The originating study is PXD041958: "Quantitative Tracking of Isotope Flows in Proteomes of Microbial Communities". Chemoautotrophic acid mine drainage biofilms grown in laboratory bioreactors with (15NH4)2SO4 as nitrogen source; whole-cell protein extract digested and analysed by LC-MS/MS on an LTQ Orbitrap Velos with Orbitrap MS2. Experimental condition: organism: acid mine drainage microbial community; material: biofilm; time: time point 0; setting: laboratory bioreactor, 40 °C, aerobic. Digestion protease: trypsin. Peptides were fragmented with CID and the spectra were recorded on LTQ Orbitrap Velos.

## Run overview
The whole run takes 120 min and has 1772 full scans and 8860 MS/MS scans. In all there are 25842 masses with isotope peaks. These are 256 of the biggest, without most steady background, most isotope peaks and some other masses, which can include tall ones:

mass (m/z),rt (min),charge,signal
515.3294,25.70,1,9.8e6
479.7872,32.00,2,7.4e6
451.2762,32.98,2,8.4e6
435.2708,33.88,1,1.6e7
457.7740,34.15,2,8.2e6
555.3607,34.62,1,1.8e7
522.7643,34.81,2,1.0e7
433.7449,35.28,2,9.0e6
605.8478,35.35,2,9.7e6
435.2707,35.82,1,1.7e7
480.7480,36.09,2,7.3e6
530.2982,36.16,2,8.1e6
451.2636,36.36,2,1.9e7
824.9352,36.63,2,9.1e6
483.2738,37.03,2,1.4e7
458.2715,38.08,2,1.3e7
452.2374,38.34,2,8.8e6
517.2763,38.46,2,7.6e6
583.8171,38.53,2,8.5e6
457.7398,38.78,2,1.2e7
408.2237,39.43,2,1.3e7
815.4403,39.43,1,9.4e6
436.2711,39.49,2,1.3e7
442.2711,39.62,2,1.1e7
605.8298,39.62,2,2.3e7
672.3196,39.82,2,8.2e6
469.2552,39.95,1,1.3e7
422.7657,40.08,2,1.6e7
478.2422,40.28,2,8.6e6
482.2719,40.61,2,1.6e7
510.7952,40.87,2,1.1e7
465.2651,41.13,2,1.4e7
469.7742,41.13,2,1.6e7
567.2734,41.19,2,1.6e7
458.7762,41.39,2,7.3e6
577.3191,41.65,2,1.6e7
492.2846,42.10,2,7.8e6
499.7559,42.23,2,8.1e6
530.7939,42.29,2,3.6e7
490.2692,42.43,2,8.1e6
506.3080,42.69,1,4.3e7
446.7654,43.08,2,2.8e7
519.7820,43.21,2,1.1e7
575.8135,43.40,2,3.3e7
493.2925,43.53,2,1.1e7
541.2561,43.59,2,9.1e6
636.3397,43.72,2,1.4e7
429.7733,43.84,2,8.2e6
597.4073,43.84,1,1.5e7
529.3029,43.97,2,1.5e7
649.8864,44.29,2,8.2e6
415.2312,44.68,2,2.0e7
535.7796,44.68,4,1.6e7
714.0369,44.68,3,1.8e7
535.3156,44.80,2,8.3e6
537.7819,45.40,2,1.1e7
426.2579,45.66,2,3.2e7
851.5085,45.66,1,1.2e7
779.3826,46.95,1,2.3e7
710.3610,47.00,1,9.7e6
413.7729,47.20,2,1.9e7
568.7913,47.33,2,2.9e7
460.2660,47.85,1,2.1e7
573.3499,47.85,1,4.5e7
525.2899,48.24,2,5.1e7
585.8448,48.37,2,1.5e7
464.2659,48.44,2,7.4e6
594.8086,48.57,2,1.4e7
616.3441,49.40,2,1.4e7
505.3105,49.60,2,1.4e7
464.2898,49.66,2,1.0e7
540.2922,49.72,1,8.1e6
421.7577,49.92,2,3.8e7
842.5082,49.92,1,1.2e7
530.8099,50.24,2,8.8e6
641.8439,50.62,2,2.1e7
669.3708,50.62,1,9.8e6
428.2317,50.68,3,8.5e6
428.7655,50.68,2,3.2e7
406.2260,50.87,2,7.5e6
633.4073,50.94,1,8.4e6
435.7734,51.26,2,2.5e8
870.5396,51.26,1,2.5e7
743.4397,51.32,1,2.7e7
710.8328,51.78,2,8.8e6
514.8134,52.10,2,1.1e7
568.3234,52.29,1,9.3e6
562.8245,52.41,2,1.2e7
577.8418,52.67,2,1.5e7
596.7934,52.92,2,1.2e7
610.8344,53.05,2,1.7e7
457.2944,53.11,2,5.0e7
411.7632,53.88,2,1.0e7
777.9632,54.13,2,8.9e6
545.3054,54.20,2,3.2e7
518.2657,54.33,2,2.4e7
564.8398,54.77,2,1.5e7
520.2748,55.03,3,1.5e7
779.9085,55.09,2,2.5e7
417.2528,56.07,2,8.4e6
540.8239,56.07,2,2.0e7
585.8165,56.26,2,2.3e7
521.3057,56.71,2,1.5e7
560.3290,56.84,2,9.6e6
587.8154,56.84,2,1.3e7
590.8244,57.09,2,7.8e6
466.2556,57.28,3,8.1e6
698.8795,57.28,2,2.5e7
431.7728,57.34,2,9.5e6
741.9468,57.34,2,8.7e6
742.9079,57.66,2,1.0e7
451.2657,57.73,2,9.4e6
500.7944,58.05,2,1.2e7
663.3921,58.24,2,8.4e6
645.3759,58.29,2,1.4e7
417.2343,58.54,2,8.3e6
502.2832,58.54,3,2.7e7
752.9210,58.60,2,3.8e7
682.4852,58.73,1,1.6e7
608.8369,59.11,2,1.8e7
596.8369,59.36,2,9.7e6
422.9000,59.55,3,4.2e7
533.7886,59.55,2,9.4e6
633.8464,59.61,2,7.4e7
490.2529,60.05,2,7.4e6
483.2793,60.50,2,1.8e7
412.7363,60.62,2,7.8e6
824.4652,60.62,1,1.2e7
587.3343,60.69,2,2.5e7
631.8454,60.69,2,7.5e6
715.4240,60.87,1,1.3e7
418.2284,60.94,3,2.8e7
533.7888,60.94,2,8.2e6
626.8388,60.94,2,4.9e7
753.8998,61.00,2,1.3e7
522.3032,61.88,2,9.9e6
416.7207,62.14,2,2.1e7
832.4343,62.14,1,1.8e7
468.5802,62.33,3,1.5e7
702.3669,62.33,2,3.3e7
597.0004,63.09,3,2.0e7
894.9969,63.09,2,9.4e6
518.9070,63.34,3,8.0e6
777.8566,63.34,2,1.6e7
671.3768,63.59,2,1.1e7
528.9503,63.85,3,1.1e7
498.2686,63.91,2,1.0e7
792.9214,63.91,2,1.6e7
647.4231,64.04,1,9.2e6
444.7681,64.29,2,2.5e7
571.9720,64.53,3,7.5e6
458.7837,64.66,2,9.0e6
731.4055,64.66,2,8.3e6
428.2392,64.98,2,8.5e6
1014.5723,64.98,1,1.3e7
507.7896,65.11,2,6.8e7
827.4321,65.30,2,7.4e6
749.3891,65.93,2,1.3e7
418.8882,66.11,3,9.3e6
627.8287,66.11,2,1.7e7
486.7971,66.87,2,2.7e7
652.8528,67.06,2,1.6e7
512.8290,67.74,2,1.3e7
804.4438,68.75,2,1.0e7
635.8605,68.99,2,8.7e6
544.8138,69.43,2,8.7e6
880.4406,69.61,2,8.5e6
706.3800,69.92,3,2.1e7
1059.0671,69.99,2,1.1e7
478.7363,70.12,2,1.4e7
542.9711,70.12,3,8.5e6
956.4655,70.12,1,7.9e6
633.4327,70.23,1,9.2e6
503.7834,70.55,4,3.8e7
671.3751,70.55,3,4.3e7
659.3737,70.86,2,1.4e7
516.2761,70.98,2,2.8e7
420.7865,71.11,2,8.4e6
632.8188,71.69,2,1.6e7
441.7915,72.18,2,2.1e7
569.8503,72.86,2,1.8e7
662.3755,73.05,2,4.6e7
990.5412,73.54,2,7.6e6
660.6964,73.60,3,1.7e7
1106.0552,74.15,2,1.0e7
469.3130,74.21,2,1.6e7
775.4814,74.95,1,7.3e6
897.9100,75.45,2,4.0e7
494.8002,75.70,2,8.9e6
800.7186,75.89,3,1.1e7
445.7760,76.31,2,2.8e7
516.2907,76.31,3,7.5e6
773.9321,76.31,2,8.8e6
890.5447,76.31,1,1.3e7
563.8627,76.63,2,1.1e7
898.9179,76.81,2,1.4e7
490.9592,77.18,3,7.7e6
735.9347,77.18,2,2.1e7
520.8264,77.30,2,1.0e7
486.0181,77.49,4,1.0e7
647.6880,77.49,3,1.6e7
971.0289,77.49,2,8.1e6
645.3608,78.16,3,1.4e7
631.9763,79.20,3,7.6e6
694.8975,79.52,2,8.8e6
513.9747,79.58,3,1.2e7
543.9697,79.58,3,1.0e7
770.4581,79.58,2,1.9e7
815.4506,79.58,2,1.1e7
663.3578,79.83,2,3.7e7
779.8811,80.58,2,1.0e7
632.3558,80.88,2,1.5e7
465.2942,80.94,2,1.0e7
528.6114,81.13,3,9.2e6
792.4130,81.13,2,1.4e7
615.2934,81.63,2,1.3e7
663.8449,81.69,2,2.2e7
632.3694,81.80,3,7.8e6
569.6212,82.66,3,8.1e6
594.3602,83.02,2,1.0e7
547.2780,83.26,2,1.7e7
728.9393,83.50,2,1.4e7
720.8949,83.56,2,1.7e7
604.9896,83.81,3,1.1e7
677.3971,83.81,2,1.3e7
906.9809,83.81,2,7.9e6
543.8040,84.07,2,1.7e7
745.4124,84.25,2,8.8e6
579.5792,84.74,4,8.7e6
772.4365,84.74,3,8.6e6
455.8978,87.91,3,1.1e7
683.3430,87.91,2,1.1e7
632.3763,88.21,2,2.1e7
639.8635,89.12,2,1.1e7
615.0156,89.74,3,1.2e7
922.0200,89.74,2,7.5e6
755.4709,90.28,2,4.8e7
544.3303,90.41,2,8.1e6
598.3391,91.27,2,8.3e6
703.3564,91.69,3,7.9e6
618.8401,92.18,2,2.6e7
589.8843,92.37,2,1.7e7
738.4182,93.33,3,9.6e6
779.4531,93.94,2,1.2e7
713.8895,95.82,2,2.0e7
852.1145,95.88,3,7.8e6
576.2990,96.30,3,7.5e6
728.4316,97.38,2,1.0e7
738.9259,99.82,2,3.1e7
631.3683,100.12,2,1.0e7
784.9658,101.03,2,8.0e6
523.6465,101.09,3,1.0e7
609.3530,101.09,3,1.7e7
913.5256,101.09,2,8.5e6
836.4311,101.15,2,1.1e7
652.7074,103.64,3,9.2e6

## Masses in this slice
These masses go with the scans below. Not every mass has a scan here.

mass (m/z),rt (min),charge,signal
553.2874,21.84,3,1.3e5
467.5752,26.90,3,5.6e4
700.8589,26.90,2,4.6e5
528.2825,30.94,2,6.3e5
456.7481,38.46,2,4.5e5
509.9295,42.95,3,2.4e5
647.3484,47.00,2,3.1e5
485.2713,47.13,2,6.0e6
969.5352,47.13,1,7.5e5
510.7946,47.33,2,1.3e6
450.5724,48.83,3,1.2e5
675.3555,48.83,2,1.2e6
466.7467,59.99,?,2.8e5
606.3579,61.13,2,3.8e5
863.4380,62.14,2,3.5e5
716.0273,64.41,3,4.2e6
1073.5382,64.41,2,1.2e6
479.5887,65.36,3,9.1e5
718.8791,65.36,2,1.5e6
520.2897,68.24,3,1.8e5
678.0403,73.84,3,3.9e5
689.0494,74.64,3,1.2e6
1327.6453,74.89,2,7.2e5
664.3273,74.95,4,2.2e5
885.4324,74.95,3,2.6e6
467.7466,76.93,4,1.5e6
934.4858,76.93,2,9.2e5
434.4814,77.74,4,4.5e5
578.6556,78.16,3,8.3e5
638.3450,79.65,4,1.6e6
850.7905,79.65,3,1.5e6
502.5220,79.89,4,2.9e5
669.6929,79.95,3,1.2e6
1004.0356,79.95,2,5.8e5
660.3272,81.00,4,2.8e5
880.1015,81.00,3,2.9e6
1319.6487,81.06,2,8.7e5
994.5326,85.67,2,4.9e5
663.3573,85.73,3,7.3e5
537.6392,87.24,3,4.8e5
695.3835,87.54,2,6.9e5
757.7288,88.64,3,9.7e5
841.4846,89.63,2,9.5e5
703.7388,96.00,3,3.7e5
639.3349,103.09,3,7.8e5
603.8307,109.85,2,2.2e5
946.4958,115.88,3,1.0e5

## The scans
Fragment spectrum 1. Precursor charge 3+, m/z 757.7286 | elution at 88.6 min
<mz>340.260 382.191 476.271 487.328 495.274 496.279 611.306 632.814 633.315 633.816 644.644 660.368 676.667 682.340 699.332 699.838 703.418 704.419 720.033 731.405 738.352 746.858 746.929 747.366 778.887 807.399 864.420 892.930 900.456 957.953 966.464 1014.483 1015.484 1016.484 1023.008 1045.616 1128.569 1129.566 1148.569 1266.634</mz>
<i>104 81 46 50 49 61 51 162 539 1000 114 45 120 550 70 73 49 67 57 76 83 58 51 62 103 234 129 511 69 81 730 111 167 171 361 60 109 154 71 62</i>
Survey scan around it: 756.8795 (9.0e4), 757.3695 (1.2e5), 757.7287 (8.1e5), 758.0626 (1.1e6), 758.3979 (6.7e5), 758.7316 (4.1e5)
Identified fragments: 660.368 = y6, 731.405 = y7 +A, 778.887 = y16^2, 807.399 = y17^2 +G, 864.420 = y18^2 +N, 892.930 = y19^2 +G, 966.464 = y20^2 +F, 644.644 = y20^3, 1023.008 = y21^2 +I, 682.340 = y21^3, 720.033 = y22^3 +L, 340.260 = b3 +LLI, 487.328 = b4 +F, 1148.569 = b12, 957.953 = y20-NH3^2
Ranked matches:
  LLIFGNGGSSSDAAHIAGELVSR	90%

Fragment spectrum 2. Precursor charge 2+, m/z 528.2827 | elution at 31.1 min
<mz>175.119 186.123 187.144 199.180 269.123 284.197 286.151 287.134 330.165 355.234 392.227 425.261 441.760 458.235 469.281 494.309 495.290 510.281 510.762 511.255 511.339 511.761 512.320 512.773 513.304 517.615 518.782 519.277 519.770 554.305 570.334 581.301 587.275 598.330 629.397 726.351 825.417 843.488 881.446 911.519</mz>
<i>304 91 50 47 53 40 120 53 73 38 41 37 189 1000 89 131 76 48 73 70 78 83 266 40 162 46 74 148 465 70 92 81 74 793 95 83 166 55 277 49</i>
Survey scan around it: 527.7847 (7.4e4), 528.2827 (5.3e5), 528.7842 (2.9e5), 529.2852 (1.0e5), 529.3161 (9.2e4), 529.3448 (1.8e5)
Identified fragments: 175.119 = y1 +R, 458.235 = y4 +PGE, 587.275 = y5 +E, 598.330 = b5, 881.446 = b8 +PGE, 286.151 = y2-H2O, 287.134 = y2-NH3, 726.351 = y6-NH3, 825.417 = y7-NH3, 581.301 = b5-NH3, 186.123 = a2, 570.334 = a5, 519.277 = p-H2O^2, 519.770 = p-NH3^2
Ranked matches:
  NVVREPGER	90%

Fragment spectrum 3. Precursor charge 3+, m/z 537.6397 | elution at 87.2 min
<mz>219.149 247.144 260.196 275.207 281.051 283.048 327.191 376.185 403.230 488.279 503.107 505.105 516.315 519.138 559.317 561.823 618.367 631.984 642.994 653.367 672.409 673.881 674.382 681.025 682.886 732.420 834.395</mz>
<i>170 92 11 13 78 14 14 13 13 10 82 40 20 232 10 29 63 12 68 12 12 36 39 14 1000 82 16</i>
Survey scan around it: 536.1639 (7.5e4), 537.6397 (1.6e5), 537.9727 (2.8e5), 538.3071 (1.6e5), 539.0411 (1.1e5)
Identified fragments: 275.207 = y2 +KK, 561.823 = y9^2, 618.367 = y10^2 +L, 682.886 = y11^2 +E, 732.420 = y12^2 +V, 247.144 = b2 +FV, 376.185 = b3 +E, 673.881 = y11-H2O^2, 219.149 = a2, 674.382 = y11-H2O^2 iso1
Ranked matches:
  FVELTYLEVLEKK	90%

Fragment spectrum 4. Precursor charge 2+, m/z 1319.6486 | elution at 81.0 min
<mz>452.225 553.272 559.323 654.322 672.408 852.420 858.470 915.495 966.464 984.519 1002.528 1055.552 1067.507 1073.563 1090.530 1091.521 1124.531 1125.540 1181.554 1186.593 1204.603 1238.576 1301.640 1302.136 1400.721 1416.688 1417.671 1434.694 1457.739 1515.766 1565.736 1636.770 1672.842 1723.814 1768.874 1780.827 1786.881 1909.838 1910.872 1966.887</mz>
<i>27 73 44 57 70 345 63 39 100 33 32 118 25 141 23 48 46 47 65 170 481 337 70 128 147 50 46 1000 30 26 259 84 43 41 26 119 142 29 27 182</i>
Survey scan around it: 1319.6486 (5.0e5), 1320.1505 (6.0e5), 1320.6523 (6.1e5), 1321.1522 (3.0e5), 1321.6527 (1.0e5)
Identified fragments: 452.225 = y3 +YNR, 553.272 = y4 +T, 654.322 = y5 +T, 852.420 = y7 +PT, 966.464 = y8 +N, 1067.507 = y9 +T, 1124.531 = y10 +G, 1181.554 = y11 +G, 1238.576 = y12 +G, 1434.694 = y14 +PV, 1565.736 = y15 +M, 1636.770 = y16 +A, 1723.814 = y17 +S, 1780.827 = y18 +G, 1966.887 = y20 +GE, 1125.540 = y23^2 +ALV, 672.408 = b7, 858.470 = b9 +GE, 915.495 = b10 +G, 1002.528 = b11 +S, 1073.563 = b12 +A, 1204.603 = b13 +M, 1400.721 = b15 +PV, 1457.739 = b16 +G, 1672.842 = b19 +GGT, 1786.881 = b20 +N, 1416.688 = y14-H2O, 1417.671 = y14-NH3, 984.519 = b11-H2O, 1055.552 = b12-H2O, 1186.593 = b13-H2O, 1768.874 = b20-H2O
Ranked matches:
  IGAFALVGEGSAMPVGGGTNPTTTYNR	98%

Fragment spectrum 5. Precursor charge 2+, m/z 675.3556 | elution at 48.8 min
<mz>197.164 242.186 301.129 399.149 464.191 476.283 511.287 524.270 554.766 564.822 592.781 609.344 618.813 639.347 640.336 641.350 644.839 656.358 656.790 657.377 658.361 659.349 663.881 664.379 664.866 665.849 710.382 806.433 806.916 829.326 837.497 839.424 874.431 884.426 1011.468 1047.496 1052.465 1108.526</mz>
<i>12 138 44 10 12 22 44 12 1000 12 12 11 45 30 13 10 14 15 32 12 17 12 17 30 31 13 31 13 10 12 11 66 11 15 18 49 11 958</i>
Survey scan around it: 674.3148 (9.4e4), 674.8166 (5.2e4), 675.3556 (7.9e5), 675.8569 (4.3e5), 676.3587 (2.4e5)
Identified fragments: 476.283 = y4, 639.347 = y5 +Y, 710.382 = y6 +A, 839.424 = y7 +E, 1011.468 = y9 +GD, 1108.526 = y10 +P, 554.766 = y10^2, 618.813 = y11^2 +K, 242.186 = b2 +LK, 511.287 = b5 +PGD, 874.431 = b8 +EAY, 399.149 = internal PGDE
Ranked matches:
  LKPGDEAYSITR	99%

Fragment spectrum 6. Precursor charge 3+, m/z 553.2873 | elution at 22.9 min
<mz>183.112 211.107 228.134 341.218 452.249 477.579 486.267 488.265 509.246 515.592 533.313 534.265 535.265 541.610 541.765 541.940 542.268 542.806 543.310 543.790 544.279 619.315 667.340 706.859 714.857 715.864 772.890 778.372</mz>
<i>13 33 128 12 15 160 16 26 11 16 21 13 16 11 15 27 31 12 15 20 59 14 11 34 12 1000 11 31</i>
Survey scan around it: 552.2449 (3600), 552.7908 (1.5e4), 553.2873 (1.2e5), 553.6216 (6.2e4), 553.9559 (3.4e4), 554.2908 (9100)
Identified fragments: none
Ranked matches: none found

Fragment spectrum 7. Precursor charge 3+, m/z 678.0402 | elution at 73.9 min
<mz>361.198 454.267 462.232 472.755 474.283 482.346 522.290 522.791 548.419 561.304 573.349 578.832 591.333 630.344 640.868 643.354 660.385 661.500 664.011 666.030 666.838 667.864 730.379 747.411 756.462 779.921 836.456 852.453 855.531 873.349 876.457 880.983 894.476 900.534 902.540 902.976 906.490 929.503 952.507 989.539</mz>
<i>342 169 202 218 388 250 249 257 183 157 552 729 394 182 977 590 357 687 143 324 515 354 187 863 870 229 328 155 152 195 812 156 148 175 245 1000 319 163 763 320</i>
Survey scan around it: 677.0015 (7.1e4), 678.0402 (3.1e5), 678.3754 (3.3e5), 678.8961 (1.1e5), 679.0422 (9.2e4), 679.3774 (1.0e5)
Identified fragments: 361.198 = y2 +WR, 474.283 = y3 +L, 573.349 = y4 +V, 660.385 = y5 +S, 747.411 = y6 +S, 876.457 = y7 +E, 989.539 = y8 +L, 852.453 = y15^2, 902.976 = y16^2 +T, 952.507 = y17^2 +V, 630.344 = b6, 472.755 = b9^2 +KAN[Deamidated], 522.290 = b10^2 +V, 578.832 = b11^2 +L, 643.354 = b12^2 +E, 730.379 = b14^2 +SS, 779.921 = b15^2 +V, 836.456 = b16^2 +L, 929.503 = b17^2 +W, 522.791 = b10^2 iso1
Ranked matches:
  KVTSVDKAN[Deamidated]VLESSVLWR	95%

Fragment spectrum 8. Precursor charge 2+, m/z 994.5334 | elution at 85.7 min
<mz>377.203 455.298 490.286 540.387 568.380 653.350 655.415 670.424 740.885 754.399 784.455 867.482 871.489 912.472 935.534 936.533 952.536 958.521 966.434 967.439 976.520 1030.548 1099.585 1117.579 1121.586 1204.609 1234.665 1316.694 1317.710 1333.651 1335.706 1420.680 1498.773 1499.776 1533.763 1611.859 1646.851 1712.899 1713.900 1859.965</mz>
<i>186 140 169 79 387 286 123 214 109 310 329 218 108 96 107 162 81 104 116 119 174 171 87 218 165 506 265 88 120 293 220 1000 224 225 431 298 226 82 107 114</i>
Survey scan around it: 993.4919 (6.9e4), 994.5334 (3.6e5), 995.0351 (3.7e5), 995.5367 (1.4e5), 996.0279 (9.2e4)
Identified fragments: 377.203 = y3 +TEK, 490.286 = y4 +L, 653.350 = y5 +Y, 754.399 = y6 +T, 867.482 = y7 +L, 1030.548 = y8 +Y, 1117.579 = y9 +S, 1204.609 = y10 +S, 1333.651 = y11 +E, 1420.680 = y12 +S, 1533.763 = y13 +L, 1646.851 = y14 +L, 1859.965 = y17 +GGV, 455.298 = b5, 568.380 = b6 +L, 655.415 = b7 +S, 784.455 = b8 +E, 871.489 = b9 +S, 958.521 = b10 +S, 1121.586 = b11 +Y, 1234.665 = b12 +L, 1335.706 = b13 +T, 1498.773 = b14 +Y, 1611.859 = b15 +L, 1712.899 = b16 +T, 1317.710 = b13-H2O, 740.885 = b14-H2O^2, 912.472 = b17-H2O^2, 540.387 = a6, 1499.776 = b14 iso1, 1713.900 = b16 iso1
Ranked matches:
  KGGVLLSESSYLTYLTEK	99%

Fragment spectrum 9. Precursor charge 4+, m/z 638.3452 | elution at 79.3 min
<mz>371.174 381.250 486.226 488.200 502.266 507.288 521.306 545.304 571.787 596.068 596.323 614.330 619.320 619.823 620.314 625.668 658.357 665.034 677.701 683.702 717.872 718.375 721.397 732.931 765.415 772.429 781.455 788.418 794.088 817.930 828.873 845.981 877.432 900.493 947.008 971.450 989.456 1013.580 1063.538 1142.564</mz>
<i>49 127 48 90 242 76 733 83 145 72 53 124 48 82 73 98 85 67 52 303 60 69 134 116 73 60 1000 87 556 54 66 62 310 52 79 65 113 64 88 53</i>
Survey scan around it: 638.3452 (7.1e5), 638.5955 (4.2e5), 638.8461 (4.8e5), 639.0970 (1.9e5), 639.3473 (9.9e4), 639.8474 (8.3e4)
Identified fragments: 1013.580 = y8, 507.288 = y8^2, 732.931 = y13^2, 781.455 = y14^2 +P, 521.306 = y14^3, 845.981 = y15^2 +E, 947.008 = y17^2 +DS, 683.702 = y19^3 +GV, 721.397 = y20^3 +I, 794.088 = y22^3 +SM, 502.266 = b5, 658.357 = b7 +GV, 989.456 = b10 +DSE, 371.174 = b4-H2O, 971.450 = b10-H2O
Ranked matches:
  AVSMIGVDSEPPAAVLEEIRKNPK	90%

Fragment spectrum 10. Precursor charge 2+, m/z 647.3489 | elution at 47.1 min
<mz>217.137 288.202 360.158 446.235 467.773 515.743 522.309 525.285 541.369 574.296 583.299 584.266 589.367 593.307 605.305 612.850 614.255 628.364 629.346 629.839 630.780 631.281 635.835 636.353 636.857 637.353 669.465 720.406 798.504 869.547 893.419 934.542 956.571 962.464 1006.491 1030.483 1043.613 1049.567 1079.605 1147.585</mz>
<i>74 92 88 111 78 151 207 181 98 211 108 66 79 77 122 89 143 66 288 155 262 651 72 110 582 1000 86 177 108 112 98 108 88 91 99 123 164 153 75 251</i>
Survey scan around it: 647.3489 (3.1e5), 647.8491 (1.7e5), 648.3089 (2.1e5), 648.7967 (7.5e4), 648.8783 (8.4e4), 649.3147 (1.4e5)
Identified fragments: 589.367 = y5, 720.406 = y6 +M, 934.542 = y8 +TL, 467.773 = y8^2, 1049.567 = y9 +N[Deamidated], 525.285 = y9^2, 360.158 = b3 +MIN[Deamidated], 574.296 = b5 +TL, 962.464 = b8 +MKQ[Deamidated], 1147.585 = b10 +GK, 217.137 = a2
Ranked matches:
  MIN[Deamidated]TLMKQ[Deamidated]GKK	99%

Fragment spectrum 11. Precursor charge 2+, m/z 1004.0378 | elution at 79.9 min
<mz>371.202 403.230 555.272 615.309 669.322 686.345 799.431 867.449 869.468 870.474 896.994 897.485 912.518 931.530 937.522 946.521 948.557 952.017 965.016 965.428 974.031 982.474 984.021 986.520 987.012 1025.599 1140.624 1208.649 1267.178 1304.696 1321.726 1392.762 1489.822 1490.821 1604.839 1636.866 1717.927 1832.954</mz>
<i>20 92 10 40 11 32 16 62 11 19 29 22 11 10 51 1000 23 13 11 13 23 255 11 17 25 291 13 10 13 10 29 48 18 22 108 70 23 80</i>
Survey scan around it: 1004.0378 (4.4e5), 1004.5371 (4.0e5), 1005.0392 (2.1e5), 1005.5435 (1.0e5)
Identified fragments: 403.230 = y3 +LDR, 615.309 = y5 +PD, 686.345 = y6 +A, 799.431 = y7 +L, 912.518 = y8 +L, 1025.599 = y9 +L, 1140.624 = y10 +D, 1636.866 = y14, 896.994 = y15^2 +R, 946.521 = y16^2 +V, 371.202 = b3 +DVR, 867.449 = b7, 982.474 = b8 +D, 1208.649 = b10 +LL, 1321.726 = b11 +L, 1392.762 = b12 +A, 1489.822 = b13 +P, 1604.839 = b14 +D, 1717.927 = b15 +L, 1832.954 = b16 +D, 669.322 = y6-NH3, 937.522 = y16-H2O^2, 1304.696 = b11-NH3, 1490.821 = b13 iso1
Ranked matches:
  DVRPVHYDLLLAPDLDR	99%

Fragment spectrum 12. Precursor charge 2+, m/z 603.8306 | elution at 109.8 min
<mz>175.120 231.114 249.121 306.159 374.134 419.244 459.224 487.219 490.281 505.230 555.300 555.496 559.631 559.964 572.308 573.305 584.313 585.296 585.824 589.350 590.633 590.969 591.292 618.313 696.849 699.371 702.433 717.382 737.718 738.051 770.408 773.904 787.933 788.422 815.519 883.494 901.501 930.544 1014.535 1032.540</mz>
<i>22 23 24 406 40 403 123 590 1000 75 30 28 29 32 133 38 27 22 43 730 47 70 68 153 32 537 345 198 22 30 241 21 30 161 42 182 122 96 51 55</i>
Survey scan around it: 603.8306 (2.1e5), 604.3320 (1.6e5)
Identified fragments: 175.120 = y1 +R, 306.159 = y2 +M, 419.244 = y3 +L, 490.281 = y4 +A, 589.350 = y5 +V, 702.433 = y6 +L, 815.519 = y7 +L, 930.544 = y8 +D, 505.230 = b4, 618.313 = b5 +L, 717.382 = b6 +V, 788.422 = b7 +A, 901.501 = b8 +L, 1032.540 = b9 +M, 374.134 = b3-H2O, 487.219 = b4-H2O, 699.371 = b6-H2O, 770.408 = b7-H2O, 883.494 = b8-H2O, 1014.535 = b9-H2O, 249.121 = a2
Ranked matches:
  EFDLLVALMR	99%

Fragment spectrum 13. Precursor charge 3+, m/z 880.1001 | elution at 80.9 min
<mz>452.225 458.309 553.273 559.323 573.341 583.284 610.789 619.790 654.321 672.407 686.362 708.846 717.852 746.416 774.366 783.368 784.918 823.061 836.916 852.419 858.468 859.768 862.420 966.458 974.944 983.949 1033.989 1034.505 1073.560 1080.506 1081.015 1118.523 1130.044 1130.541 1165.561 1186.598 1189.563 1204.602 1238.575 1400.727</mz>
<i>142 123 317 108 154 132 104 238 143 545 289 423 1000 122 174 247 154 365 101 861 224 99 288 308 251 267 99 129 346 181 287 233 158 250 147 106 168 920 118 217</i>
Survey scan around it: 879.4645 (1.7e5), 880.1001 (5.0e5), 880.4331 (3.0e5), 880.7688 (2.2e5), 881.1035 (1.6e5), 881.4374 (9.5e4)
The same neutral mass as scan 4, at another charge and at about the same time. Recurring here: that scan's b13, b15, y3, y4, y5, y7, y8 and y12.
Identified fragments: 452.225 = y3 +YNR, 553.273 = y4 +T, 654.321 = y5 +T, 852.419 = y7 +PT, 966.458 = y8 +N, 1238.575 = y12, 619.790 = y12^2, 717.852 = y14^2 +PV, 783.368 = y15^2 +M, 983.949 = y20^2, 573.341 = b6, 672.407 = b7 +V, 858.468 = b9 +GE, 1073.560 = b12 +GSA, 1204.602 = b13 +M, 1400.727 = b15 +PV, 610.789 = y12-H2O^2, 708.846 = y14-H2O^2, 774.366 = y15-H2O^2, 974.944 = y20-H2O^2, 1081.015 = y22-H2O^2, 1186.598 = b13-H2O
Ranked matches:
  IGAFALVGEGSAMPVGGGTNPTTTYNR	90%

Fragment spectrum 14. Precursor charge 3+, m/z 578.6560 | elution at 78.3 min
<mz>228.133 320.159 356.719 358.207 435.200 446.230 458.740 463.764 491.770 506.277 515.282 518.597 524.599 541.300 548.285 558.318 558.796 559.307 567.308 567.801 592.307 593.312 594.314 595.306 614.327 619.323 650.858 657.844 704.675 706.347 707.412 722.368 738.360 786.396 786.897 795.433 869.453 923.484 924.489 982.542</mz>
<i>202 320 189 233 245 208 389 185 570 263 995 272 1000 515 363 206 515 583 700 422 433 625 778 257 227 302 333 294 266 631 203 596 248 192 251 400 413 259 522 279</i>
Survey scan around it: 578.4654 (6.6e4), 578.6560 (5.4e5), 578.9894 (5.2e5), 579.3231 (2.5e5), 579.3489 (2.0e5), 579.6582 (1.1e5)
Identified fragments: 435.200 = y3 +EMR, 548.285 = y4 +L, 619.323 = y5 +A, 706.347 = y6 +S, 594.314 = y11-NH3^2
Ranked matches:
  KKGNTGQSLLSALEMR via the M+1 peak	75%
  other	25%

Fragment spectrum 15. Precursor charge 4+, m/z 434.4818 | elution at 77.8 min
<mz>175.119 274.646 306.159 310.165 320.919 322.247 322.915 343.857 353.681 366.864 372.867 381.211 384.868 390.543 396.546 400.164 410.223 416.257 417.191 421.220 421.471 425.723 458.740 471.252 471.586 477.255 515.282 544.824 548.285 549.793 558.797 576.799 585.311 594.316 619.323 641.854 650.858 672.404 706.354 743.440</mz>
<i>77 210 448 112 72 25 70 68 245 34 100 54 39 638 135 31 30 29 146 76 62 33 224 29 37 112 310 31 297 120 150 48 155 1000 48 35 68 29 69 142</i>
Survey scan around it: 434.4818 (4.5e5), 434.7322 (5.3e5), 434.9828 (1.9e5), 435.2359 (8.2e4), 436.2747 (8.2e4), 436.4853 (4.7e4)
Identified fragments: 175.119 = y1 +R, 306.159 = y2 +M, 548.285 = y4 +LE, 274.646 = y4^2, 619.323 = y5 +A, 310.165 = y5^2, 706.354 = y6 +S, 353.681 = y6^2, 410.223 = y7^2 +L, 458.740 = b9^2, 515.282 = b10^2 +L, 343.857 = b10^3, 558.797 = b11^2 +S, 372.867 = b11^3, 594.316 = b12^2 +A, 396.546 = b12^3, 650.858 = b13^2 +L, 477.255 = b14^3 +E, 417.191 = y3-H2O, 549.793 = b11-H2O^2, 585.311 = b12-H2O^2, 641.854 = b13-H2O^2
Ranked matches:
  KKGN[Deamidated]TGQ[Deamidated]SLLSALEMR	80%
  other	20%

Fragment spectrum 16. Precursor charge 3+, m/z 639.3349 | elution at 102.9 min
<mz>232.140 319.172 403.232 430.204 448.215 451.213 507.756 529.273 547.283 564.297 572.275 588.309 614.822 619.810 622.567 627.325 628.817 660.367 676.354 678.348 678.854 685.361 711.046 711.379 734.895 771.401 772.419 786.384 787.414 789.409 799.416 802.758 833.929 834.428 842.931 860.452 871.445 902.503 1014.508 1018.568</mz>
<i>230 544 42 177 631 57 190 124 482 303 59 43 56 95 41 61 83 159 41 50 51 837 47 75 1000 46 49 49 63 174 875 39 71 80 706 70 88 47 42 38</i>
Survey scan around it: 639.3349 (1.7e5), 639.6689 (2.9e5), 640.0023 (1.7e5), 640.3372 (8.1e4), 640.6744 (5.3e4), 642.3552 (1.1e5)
Identified fragments: 232.140 = y2 +GR, 319.172 = y3 +S, 448.215 = y4 +E, 547.283 = y5 +V, 660.367 = y6 +L, 789.409 = y7 +E, 451.213 = b9^2, 1014.508 = b10 +I, 507.756 = b10^2, 564.297 = b11^2 +L, 628.817 = b12^2 +E, 685.361 = b13^2 +L, 734.895 = b14^2 +V, 799.416 = b15^2 +E, 842.931 = b16^2 +S, 871.445 = b17^2 +G, 430.204 = y4-H2O, 529.273 = y5-H2O, 771.401 = y7-H2O, 786.384 = y15-H2O^2, 619.810 = b12-H2O^2, 676.354 = b13-H2O^2, 833.929 = b16-H2O^2, 834.428 = b16-H2O^2 iso1
Ranked matches:
  RIGDGAEMAILELVESGR	99%

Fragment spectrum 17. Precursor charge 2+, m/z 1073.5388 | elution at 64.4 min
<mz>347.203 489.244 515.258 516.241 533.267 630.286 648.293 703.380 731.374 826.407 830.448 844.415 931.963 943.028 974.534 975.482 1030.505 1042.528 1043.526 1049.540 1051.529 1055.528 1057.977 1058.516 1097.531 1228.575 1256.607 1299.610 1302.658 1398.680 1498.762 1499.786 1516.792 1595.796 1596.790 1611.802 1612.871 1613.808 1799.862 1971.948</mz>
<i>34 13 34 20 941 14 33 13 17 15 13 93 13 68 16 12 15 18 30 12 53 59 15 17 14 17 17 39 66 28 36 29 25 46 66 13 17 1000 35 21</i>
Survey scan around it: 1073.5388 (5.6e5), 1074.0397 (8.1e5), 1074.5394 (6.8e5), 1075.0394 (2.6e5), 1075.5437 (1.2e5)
Identified fragments: 347.203 = y3 +TAR, 533.267 = y5 +GE, 648.293 = y6 +D, 844.415 = y8 +PV, 931.963 = y18^2, 975.482 = y19^2 +S, 731.374 = b8, 830.448 = b9 +V, 1302.658 = b13, 1498.762 = b15 +PV, 1613.808 = b16 +D, 1799.862 = b18 +GE, 1971.948 = b20 +TA, 515.258 = y5-H2O, 516.241 = y5-NH3, 630.286 = y6-H2O, 826.407 = y8-H2O, 1097.531 = y10-NH3, 1228.575 = y11-NH3, 1299.610 = y12-NH3, 1398.680 = y13-NH3, 1611.802 = y16-NH3, 1595.796 = b16-H2O, 1596.790 = b16-NH3, 703.380 = a8
Ranked matches:
  PVSSFGGVVAMNRPVDGETAR	90%

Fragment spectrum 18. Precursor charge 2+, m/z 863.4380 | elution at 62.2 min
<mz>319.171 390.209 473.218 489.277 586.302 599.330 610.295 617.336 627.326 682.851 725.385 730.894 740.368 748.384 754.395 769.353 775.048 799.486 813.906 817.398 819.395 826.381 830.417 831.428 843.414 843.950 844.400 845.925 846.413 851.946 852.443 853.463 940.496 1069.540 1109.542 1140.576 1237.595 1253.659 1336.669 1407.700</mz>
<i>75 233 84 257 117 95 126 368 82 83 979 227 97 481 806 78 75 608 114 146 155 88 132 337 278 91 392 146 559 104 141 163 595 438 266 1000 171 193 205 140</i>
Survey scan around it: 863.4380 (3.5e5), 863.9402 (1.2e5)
Identified fragments: 319.171 = y3 +GSR, 390.209 = y4 +A, 489.277 = y5 +V, 617.336 = y6 +Q, 754.395 = y7 +H, 853.463 = y8 +V, 940.496 = y9 +S, 1069.540 = y10 +E, 1140.576 = y11 +A, 1253.659 = y12 +I, 748.384 = y14^2 +NQ, 813.906 = y15^2 +M, 473.218 = b4, 586.302 = b5 +I, 1109.542 = b10, 1237.595 = b11 +Q, 1336.669 = b12 +V, 1407.700 = b13 +A, 599.330 = y6-H2O, 682.851 = y13-NH3^2, 769.353 = b7-NH3, 610.295 = b11-H2O^2
Ranked matches:
  VMNQIAESVHQVAGSR	99%

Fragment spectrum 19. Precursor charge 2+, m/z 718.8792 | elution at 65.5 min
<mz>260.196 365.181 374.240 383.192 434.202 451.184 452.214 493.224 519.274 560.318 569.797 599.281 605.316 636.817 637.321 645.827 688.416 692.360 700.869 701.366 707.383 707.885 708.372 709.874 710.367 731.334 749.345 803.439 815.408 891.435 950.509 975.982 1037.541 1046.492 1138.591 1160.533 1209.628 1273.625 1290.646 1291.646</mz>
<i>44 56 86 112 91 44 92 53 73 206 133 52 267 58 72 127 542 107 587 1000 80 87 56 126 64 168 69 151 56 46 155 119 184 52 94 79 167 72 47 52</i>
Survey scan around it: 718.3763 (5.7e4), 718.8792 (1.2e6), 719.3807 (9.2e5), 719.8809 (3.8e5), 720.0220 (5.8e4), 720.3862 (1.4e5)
Identified fragments: 260.196 = y2 +LK, 374.240 = y3 +N, 560.318 = y4 +W, 688.416 = y5 +K, 803.439 = y6 +D, 950.509 = y7 +F, 1037.541 = y8 +S, 519.274 = y8^2, 1138.591 = y9 +T, 569.797 = y9^2, 1209.628 = y10 +A, 605.316 = y10^2, 749.345 = b7, 1290.646 = b11, 645.827 = b11^2, 383.192 = b4-NH3, 731.334 = b7-H2O, 1046.492 = b9-NH3, 1160.533 = b10-NH3, 1273.625 = b11-NH3, 636.817 = b11-H2O^2, 709.874 = p-H2O^2, 710.367 = p-NH3^2, 451.184 = internal TSFD, 637.321 = b11-H2O^2 iso1, 1291.646 = b11 iso1
Ranked matches:
  QVATSFDKWNLK	99%

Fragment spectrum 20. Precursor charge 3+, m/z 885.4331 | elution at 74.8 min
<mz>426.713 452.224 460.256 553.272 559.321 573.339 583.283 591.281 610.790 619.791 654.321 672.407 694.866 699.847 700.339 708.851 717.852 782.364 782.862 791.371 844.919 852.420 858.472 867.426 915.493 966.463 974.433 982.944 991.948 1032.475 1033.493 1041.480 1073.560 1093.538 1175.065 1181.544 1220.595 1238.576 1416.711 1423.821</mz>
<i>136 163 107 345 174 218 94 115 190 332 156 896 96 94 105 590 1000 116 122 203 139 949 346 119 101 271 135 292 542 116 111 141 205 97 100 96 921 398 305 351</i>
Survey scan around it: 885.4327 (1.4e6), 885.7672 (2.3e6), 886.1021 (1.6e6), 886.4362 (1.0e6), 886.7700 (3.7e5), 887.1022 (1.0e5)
Relative to scan 4, this peptide measures about 15.99 Da heavier. The peaks in common include scan 4's b12, y3, y4, y5, y7, y8, y11 and y12. Shifted by that mass: scan 4's b13 to 1220.595, b15 to 1416.711.
Identified fragments: 452.224 = y3 +YNR, 553.272 = y4 +T, 654.321 = y5 +T, 852.420 = y7 +PT, 426.713 = y7^2, 966.463 = y8 +N, 1181.544 = y11 +GGT, 591.281 = y11^2, 1238.576 = y12 +G, 619.791 = y12^2, 717.852 = y14^2 +PV, 791.371 = y15^2 +M[Oxidation], 991.948 = y20^2, 1041.480 = y21^2 +V, 460.256 = b5, 573.339 = b6 +L, 672.407 = b7 +V, 858.472 = b9 +GE, 915.493 = b10 +G, 1073.560 = b12 +SA, 1220.595 = b13 +M[Oxidation], 1416.711 = b15 +PV, 610.790 = y12-H2O^2, 708.851 = y14-H2O^2, 782.364 = y15-H2O^2, 782.862 = y15-NH3^2, 982.944 = y20-H2O^2, 1032.475 = y21-H2O^2
Ranked matches:
  IGAFALVGEGSAM[Oxidation]PVGGGTNPTTTYNR	99%

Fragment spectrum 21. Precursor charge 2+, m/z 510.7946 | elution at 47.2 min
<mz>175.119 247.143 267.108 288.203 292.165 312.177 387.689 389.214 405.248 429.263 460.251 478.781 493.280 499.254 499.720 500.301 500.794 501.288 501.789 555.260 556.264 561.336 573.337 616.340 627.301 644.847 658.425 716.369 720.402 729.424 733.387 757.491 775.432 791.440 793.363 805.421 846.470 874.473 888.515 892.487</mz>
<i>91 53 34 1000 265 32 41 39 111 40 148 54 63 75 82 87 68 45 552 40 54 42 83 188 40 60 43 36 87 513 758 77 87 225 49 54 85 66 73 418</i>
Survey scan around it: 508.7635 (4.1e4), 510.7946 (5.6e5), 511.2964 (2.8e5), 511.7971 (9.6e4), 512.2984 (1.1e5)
Identified fragments: 175.119 = y1 +R, 389.214 = y3 +VD, 460.251 = y4 +A, 573.337 = y5 +I, 720.402 = y6 +F, 791.440 = y7 +A, 892.487 = y8 +T, 561.336 = b5, 846.470 = b8 +AVD, 874.473 = y8-H2O, 501.789 = p-H2O^2
Ranked matches:
  KTAFIAVDR	99%

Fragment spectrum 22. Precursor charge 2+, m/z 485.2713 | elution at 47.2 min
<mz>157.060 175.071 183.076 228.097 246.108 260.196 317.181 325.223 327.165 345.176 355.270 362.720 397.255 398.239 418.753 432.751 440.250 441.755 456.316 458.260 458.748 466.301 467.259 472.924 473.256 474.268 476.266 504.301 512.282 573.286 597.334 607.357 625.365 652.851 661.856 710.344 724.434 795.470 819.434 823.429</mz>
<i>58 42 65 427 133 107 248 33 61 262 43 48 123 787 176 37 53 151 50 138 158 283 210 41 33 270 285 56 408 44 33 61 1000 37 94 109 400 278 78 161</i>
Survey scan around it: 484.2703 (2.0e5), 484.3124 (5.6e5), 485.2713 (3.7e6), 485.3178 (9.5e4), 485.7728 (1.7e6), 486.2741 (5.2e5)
Identified fragments: 260.196 = y2 +LK, 397.255 = y3 +H, 512.282 = y4 +D, 625.365 = y5 +L, 724.434 = y6 +V, 362.720 = y6^2, 795.470 = y7 +A, 398.239 = y7^2, 441.755 = y8^2 +S, 175.071 = b2 +SS, 246.108 = b3 +A, 345.176 = b4 +V, 458.260 = b5 +L, 573.286 = b6 +D, 710.344 = b7 +H, 823.429 = b8 +L, 607.357 = y5-H2O, 432.751 = y8-H2O^2, 157.060 = b2-H2O, 228.097 = b3-H2O, 327.165 = b4-H2O, 440.250 = b5-H2O, 317.181 = a4, 476.266 = p-H2O^2
Ranked matches:
  SSAVLDHLK	99%

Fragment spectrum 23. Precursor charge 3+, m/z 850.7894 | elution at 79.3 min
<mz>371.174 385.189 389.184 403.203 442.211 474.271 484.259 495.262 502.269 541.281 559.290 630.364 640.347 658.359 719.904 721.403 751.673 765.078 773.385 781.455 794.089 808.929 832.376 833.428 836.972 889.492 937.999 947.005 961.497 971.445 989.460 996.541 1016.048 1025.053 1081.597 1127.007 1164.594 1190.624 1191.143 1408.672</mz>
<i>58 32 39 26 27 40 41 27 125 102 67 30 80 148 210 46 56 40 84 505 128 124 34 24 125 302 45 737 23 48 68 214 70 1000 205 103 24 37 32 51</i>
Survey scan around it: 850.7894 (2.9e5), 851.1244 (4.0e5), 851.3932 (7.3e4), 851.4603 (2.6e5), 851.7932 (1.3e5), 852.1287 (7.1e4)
Same neutral mass as scan 9, at another charge and at about the same time. Shared peaks include that scan's b5, b7, b10, y14^2, y17^2 and y22^3.
Identified fragments: 781.455 = y14^2, 889.492 = y16^2 +SE, 947.005 = y17^2 +D, 996.541 = y18^2 +V, 1025.053 = y19^2 +G, 1081.597 = y20^2 +I, 765.078 = y21^3 +M, 1190.624 = y22^2 +S, 794.089 = y22^3, 389.184 = b4, 502.269 = b5 +I, 559.290 = b6 +G, 658.359 = b7 +V, 773.385 = b8 +D, 989.460 = b10 +SE, 836.972 = y15-H2O^2, 937.999 = y17-H2O^2, 1016.048 = y19-H2O^2, 371.174 = b4-H2O, 484.259 = b5-H2O, 541.281 = b6-H2O, 640.347 = b7-H2O, 971.445 = b10-H2O, 474.271 = a5, 630.364 = a7
Ranked matches:
  AVSMIGVDSEPPAAVLEEIRKNPK	90%

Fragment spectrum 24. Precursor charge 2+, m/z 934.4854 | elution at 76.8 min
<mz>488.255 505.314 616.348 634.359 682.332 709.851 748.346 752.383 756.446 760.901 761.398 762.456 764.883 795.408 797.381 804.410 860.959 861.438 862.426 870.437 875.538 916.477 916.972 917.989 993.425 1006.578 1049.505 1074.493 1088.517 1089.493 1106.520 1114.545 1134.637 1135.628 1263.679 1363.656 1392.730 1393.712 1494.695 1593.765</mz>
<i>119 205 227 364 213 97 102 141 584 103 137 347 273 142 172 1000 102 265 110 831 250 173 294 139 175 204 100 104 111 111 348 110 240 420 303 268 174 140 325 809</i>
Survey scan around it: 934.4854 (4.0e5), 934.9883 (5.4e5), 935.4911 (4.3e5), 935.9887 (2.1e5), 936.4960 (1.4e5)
Identified fragments: 505.314 = y4, 634.359 = y5 +E, 762.456 = y6 +K, 875.538 = y7 +L, 1006.578 = y8 +M, 1134.637 = y9 +Q, 1263.679 = y10 +E, 1392.730 = y11 +E, 760.901 = y12^2 +Q, 804.410 = y13^2 +S, 860.959 = y14^2 +L, 1106.520 = b9, 1363.656 = b11 +KE, 682.332 = b11^2, 1494.695 = b12 +M, 1593.765 = b13 +V, 797.381 = b13^2, 861.438 = b14^2 +K, 616.348 = y5-H2O, 752.383 = y12-NH3^2, 795.408 = y13-H2O^2, 1088.517 = b9-H2O, 1089.493 = b9-NH3, 488.255 = internal KEMV, 761.398 = y12^2 iso1
Ranked matches:
  FLSQEEQMLKEMVKK	99%

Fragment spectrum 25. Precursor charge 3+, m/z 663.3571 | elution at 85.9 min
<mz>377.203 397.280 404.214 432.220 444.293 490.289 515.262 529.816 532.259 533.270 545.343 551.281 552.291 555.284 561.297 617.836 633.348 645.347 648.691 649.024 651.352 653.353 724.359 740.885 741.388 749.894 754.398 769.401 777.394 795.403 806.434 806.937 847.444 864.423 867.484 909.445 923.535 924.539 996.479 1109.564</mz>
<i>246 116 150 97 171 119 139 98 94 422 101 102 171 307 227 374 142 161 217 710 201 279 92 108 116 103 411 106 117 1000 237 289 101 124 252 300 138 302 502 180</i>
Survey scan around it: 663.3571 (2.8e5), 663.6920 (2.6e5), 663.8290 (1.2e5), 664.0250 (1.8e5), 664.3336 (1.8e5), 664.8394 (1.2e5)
Same neutral mass as scan 8, in a different charge state and at about the same time. Recurring here: scan 8's y3, y4, y5, y6 and y7.
Identified fragments: 377.203 = y3 +TEK, 490.289 = y4 +L, 653.353 = y5 +Y, 754.398 = y6 +T, 867.484 = y7 +L, 561.297 = b11^2, 617.836 = b12^2 +L, 749.894 = b14^2 +TY, 806.434 = b15^2 +L, 552.291 = b11-H2O^2, 740.885 = b14-H2O^2, 741.388 = b14-NH3^2, 806.937 = b15^2 iso1
Ranked matches:
  KGGVLLSESSYLTYLTEK	90%

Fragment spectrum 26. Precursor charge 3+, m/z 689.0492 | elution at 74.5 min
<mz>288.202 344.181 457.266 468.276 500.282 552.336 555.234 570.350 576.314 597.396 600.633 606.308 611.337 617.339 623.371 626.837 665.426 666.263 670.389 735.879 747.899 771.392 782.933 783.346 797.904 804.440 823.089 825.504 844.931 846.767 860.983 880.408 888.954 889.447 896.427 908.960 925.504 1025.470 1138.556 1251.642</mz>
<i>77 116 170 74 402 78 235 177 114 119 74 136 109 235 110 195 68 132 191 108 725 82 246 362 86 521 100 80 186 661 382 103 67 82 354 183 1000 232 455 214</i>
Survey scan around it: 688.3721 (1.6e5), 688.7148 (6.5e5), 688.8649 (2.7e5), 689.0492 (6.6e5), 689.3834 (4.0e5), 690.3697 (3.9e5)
Identified fragments: 500.282 = y4, 670.389 = y6 +GI, 468.276 = y8^2 +HK, 576.314 = y10^2 +SE, 626.837 = y11^2 +T, 747.899 = y13^2 +LE, 804.440 = y14^2 +I, 860.983 = y15^2 +L, 925.504 = y16^2 +E, 617.339 = y16^3, 344.181 = b3 +TLE, 457.266 = b4 +L, 570.350 = b5 +I, 782.933 = b14^2, 552.336 = b5-H2O, 665.426 = b6-H2O
Ranked matches:
  TLELILETSEHKGIPVER via the M+1 peak	99%

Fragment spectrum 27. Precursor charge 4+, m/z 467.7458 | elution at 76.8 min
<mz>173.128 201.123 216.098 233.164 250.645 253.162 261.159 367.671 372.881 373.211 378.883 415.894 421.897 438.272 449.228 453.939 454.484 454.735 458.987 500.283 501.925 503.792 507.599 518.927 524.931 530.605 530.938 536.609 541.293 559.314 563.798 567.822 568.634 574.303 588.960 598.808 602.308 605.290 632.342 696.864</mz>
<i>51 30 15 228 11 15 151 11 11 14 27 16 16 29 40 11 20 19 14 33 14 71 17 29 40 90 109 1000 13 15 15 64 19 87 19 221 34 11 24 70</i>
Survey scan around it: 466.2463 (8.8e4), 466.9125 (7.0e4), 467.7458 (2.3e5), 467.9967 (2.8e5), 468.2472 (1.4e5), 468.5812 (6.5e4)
Identified fragments: 253.162 = y4^2, 438.272 = y7^2 +LKE, 503.792 = y8^2 +M, 567.822 = y9^2 +Q, 378.883 = y9^3, 632.342 = y10^2 +E, 421.897 = y10^3, 696.864 = y11^2 +E, 507.599 = y12^3 +Q, 536.609 = y13^3 +S, 574.303 = y14^3 +L, 261.159 = b2 +FL, 605.290 = b5 +SQE, 559.314 = y9-NH3^2, 233.164 = a2, 173.128 = internal LS-CO, 201.123 = internal LS, 216.098 = internal SQ
Ranked matches:
  FLSQEEQMLKEMVKK	99%

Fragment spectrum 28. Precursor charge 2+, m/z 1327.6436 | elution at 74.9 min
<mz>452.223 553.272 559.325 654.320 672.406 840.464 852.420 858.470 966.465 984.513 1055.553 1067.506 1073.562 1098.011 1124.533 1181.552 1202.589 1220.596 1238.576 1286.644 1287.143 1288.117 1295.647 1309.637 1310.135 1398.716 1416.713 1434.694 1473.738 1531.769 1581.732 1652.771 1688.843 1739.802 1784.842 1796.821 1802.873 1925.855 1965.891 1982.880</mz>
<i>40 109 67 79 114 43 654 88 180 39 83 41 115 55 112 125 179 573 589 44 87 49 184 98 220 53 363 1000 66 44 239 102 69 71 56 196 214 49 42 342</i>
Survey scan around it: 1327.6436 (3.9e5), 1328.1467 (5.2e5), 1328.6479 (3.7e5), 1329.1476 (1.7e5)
Same neutral mass as scan 20, at another charge and at about the same time. The peaks in common include that scan's b15, y3, y4, y5, y7, y8, y11 and y12.
Identified fragments: 452.223 = y3 +YNR, 553.272 = y4 +T, 654.320 = y5 +T, 852.420 = y7 +PT, 966.465 = y8 +N, 1067.506 = y9 +T, 1124.533 = y10 +G, 1181.552 = y11 +G, 1238.576 = y12 +G, 1434.694 = y14 +PV, 1581.732 = y15 +M[Oxidation], 1652.771 = y16 +A, 1739.802 = y17 +S, 1796.821 = y18 +G, 1925.855 = y19 +E, 1982.880 = y20 +G, 672.406 = b7, 858.470 = b9 +GE, 1073.562 = b12 +GSA, 1220.596 = b13 +M[Oxidation], 1416.713 = b15 +PV, 1473.738 = b16 +G, 1688.843 = b19 +GGT, 1802.873 = b20 +N, 840.464 = b9-H2O, 984.513 = b11-H2O, 1055.553 = b12-H2O, 1202.589 = b13-H2O, 1398.716 = b15-H2O, 1295.647 = p-CH4SO^2
Ranked matches:
  IGAFALVGEGSAM[Oxidation]PVGGGTNPTTTYNR	98%

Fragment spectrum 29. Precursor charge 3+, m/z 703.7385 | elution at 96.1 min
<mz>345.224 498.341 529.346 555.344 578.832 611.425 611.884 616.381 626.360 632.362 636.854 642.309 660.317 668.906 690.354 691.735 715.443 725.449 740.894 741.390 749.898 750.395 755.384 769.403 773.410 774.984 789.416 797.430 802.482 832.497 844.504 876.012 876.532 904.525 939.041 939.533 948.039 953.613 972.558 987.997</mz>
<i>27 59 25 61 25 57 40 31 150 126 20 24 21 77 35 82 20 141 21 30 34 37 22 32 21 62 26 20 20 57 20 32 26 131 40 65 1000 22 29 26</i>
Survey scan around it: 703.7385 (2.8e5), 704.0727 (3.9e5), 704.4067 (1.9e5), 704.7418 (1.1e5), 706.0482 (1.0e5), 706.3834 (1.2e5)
Identified fragments: 498.341 = y4, 611.425 = y5 +L, 555.344 = y9^2, 611.884 = y10^2 +L, 668.906 = y11^2 +N, 725.449 = y12^2 +L, 774.984 = y13^2 +V, 832.497 = y14^2 +D, 876.012 = y15^2 +S, 904.525 = y16^2 +G, 948.039 = y17^2 +S, 632.362 = y17^3, 660.317 = b7, 773.410 = b8 +L, 749.898 = b14^2, 939.041 = y17-H2O^2, 939.533 = y17-NH3^2, 642.309 = b7-H2O, 740.894 = b14-H2O^2, 741.390 = b14-NH3^2, 797.430 = b15-H2O^2, 750.395 = b14^2 iso1
Ranked matches:
  TLSGSDVLNLRDQVLPLLR	99%

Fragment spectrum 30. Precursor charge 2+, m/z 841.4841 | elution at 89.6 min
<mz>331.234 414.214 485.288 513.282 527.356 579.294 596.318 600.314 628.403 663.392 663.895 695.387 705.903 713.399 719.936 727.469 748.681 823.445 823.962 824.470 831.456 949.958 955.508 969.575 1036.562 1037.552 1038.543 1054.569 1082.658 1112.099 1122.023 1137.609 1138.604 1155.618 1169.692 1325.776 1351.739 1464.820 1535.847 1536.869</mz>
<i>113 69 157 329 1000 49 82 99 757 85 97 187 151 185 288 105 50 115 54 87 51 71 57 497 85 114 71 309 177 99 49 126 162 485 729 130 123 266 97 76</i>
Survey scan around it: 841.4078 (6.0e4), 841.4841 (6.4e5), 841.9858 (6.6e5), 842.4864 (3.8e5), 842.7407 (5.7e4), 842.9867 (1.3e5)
Identified fragments: 331.234 = y3 +IAK, 527.356 = y5 +PV, 628.403 = y6 +T, 727.469 = y7 +V, 969.575 = y9 +QN, 485.288 = y9^2, 1082.658 = y10 +I, 1169.692 = y11 +S, 1325.776 = y13 +GV, 663.392 = y13^2, 719.936 = y14^2 +L, 414.214 = b4, 513.282 = b5 +V, 600.314 = b6 +S, 713.399 = b7 +I, 955.508 = b9 +QN, 1054.569 = b10 +V, 1155.618 = b11 +T, 1351.739 = b13 +PV, 1464.820 = b14 +I, 1535.847 = b15 +A, 695.387 = b7-H2O, 823.445 = b8-H2O, 1036.562 = b10-H2O, 1137.609 = b11-H2O, 663.895 = y13^2 iso1, 1138.604 = b11-H2O iso1
Ranked matches:
  GWLGVSIQNVTPVIAK	99%

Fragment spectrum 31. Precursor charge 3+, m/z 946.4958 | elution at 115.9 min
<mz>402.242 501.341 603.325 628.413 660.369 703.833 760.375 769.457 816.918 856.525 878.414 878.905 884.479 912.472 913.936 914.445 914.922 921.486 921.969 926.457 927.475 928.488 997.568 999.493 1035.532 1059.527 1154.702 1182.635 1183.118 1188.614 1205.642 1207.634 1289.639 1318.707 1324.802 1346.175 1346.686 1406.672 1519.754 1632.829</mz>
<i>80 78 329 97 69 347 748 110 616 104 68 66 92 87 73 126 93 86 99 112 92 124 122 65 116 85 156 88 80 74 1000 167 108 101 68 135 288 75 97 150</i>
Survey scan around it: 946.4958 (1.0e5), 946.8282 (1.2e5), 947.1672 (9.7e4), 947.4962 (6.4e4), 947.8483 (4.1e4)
Identified fragments: 501.341 = y4, 1205.642 = y10, 603.325 = y10^2, 1406.672 = b13, 1519.754 = b14 +L, 1632.829 = b15 +L, 1188.614 = y10-NH3
Ranked matches:
  VQELSTENGAMFVLLPEETFTQIIK	60%
  other	40%

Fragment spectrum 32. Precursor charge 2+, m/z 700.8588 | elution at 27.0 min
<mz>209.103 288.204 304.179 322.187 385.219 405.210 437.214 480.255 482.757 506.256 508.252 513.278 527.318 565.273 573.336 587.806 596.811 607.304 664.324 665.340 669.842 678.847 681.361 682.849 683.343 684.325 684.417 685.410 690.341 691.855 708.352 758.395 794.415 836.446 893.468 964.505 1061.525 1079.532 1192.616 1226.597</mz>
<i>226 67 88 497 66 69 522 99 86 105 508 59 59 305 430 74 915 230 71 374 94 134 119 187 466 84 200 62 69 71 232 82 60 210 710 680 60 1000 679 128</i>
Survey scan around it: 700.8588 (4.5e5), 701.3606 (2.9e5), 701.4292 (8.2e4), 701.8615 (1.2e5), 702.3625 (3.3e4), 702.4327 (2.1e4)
Identified fragments: 405.210 = y3 +TER, 506.256 = y4 +T, 607.304 = y5 +T, 708.352 = y6 +T, 836.446 = y7 +K, 893.468 = y8 +G, 964.505 = y9 +A, 482.757 = y9^2, 1079.532 = y10 +D, 1192.616 = y11 +I, 596.811 = y11^2, 665.340 = y12^2 +H, 209.103 = b2 +AH, 322.187 = b3 +I, 437.214 = b4 +D, 508.252 = b5 +A, 565.273 = b6 +G, 794.415 = b8 +KT, 1226.597 = b12, 690.341 = y6-H2O, 1061.525 = y10-H2O, 587.806 = y11-H2O^2, 304.179 = b3-H2O, 480.255 = a5, 691.855 = p-H2O^2
Ranked matches:
  AHIDAGKTTTTER	99%

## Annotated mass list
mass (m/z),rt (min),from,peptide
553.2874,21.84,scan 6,unassigned
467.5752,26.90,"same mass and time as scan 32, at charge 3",AHIDAGKTTTTER
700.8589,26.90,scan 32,AHIDAGKTTTTER
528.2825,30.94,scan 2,NVVREPGER
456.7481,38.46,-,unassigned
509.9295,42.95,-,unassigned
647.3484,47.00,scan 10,MIN[Deamidated]TLMKQ[Deamidated]GKK
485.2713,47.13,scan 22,SSAVLDHLK
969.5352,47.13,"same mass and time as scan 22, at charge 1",SSAVLDHLK
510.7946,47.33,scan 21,KTAFIAVDR
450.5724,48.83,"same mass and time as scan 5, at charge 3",LKPGDEAYSITR
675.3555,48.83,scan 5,LKPGDEAYSITR
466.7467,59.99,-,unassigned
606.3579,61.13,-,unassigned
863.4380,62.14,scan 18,VMNQIAESVHQVAGSR
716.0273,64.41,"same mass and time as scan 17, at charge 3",PVSSFGGVVAMNRPVDGETAR
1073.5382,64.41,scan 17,PVSSFGGVVAMNRPVDGETAR
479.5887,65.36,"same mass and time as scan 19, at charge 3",QVATSFDKWNLK
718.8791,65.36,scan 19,QVATSFDKWNLK
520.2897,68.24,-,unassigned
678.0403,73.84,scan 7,KVTSVDKAN[Deamidated]VLESSVLWR
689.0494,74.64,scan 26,TLELILETSEHKGIPVER via the M+1 peak
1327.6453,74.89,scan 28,IGAFALVGEGSAM[Oxidation]PVGGGTNPTTTYNR
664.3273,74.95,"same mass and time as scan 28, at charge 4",IGAFALVGEGSAM[Oxidation]PVGGGTNPTTTYNR
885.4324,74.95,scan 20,IGAFALVGEGSAM[Oxidation]PVGGGTNPTTTYNR
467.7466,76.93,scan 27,FLSQEEQMLKEMVKK
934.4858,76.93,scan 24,FLSQEEQMLKEMVKK
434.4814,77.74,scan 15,KKGN[Deamidated]TGQ[Deamidated]SLLSALEMR (uncertain)
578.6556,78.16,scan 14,KKGNTGQSLLSALEMR via the M+1 peak (uncertain)
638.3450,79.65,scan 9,AVSMIGVDSEPPAAVLEEIRKNPK
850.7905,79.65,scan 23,AVSMIGVDSEPPAAVLEEIRKNPK
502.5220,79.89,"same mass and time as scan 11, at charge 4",DVRPVHYDLLLAPDLDR
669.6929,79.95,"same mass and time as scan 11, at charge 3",DVRPVHYDLLLAPDLDR
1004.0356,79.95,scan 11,DVRPVHYDLLLAPDLDR
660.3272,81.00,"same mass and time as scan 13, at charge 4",IGAFALVGEGSAMPVGGGTNPTTTYNR
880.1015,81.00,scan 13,IGAFALVGEGSAMPVGGGTNPTTTYNR
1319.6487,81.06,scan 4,IGAFALVGEGSAMPVGGGTNPTTTYNR
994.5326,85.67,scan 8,KGGVLLSESSYLTYLTEK
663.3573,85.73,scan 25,KGGVLLSESSYLTYLTEK
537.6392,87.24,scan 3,FVELTYLEVLEKK
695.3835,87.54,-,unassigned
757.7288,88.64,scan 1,LLIFGNGGSSSDAAHIAGELVSR
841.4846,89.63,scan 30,GWLGVSIQNVTPVIAK
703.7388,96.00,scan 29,TLSGSDVLNLRDQVLPLLR
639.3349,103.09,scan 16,RIGDGAEMAILELVESGR
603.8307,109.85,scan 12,EFDLLVALMR
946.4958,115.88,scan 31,VQELSTENGAMFVLLPEETFTQIIK (uncertain)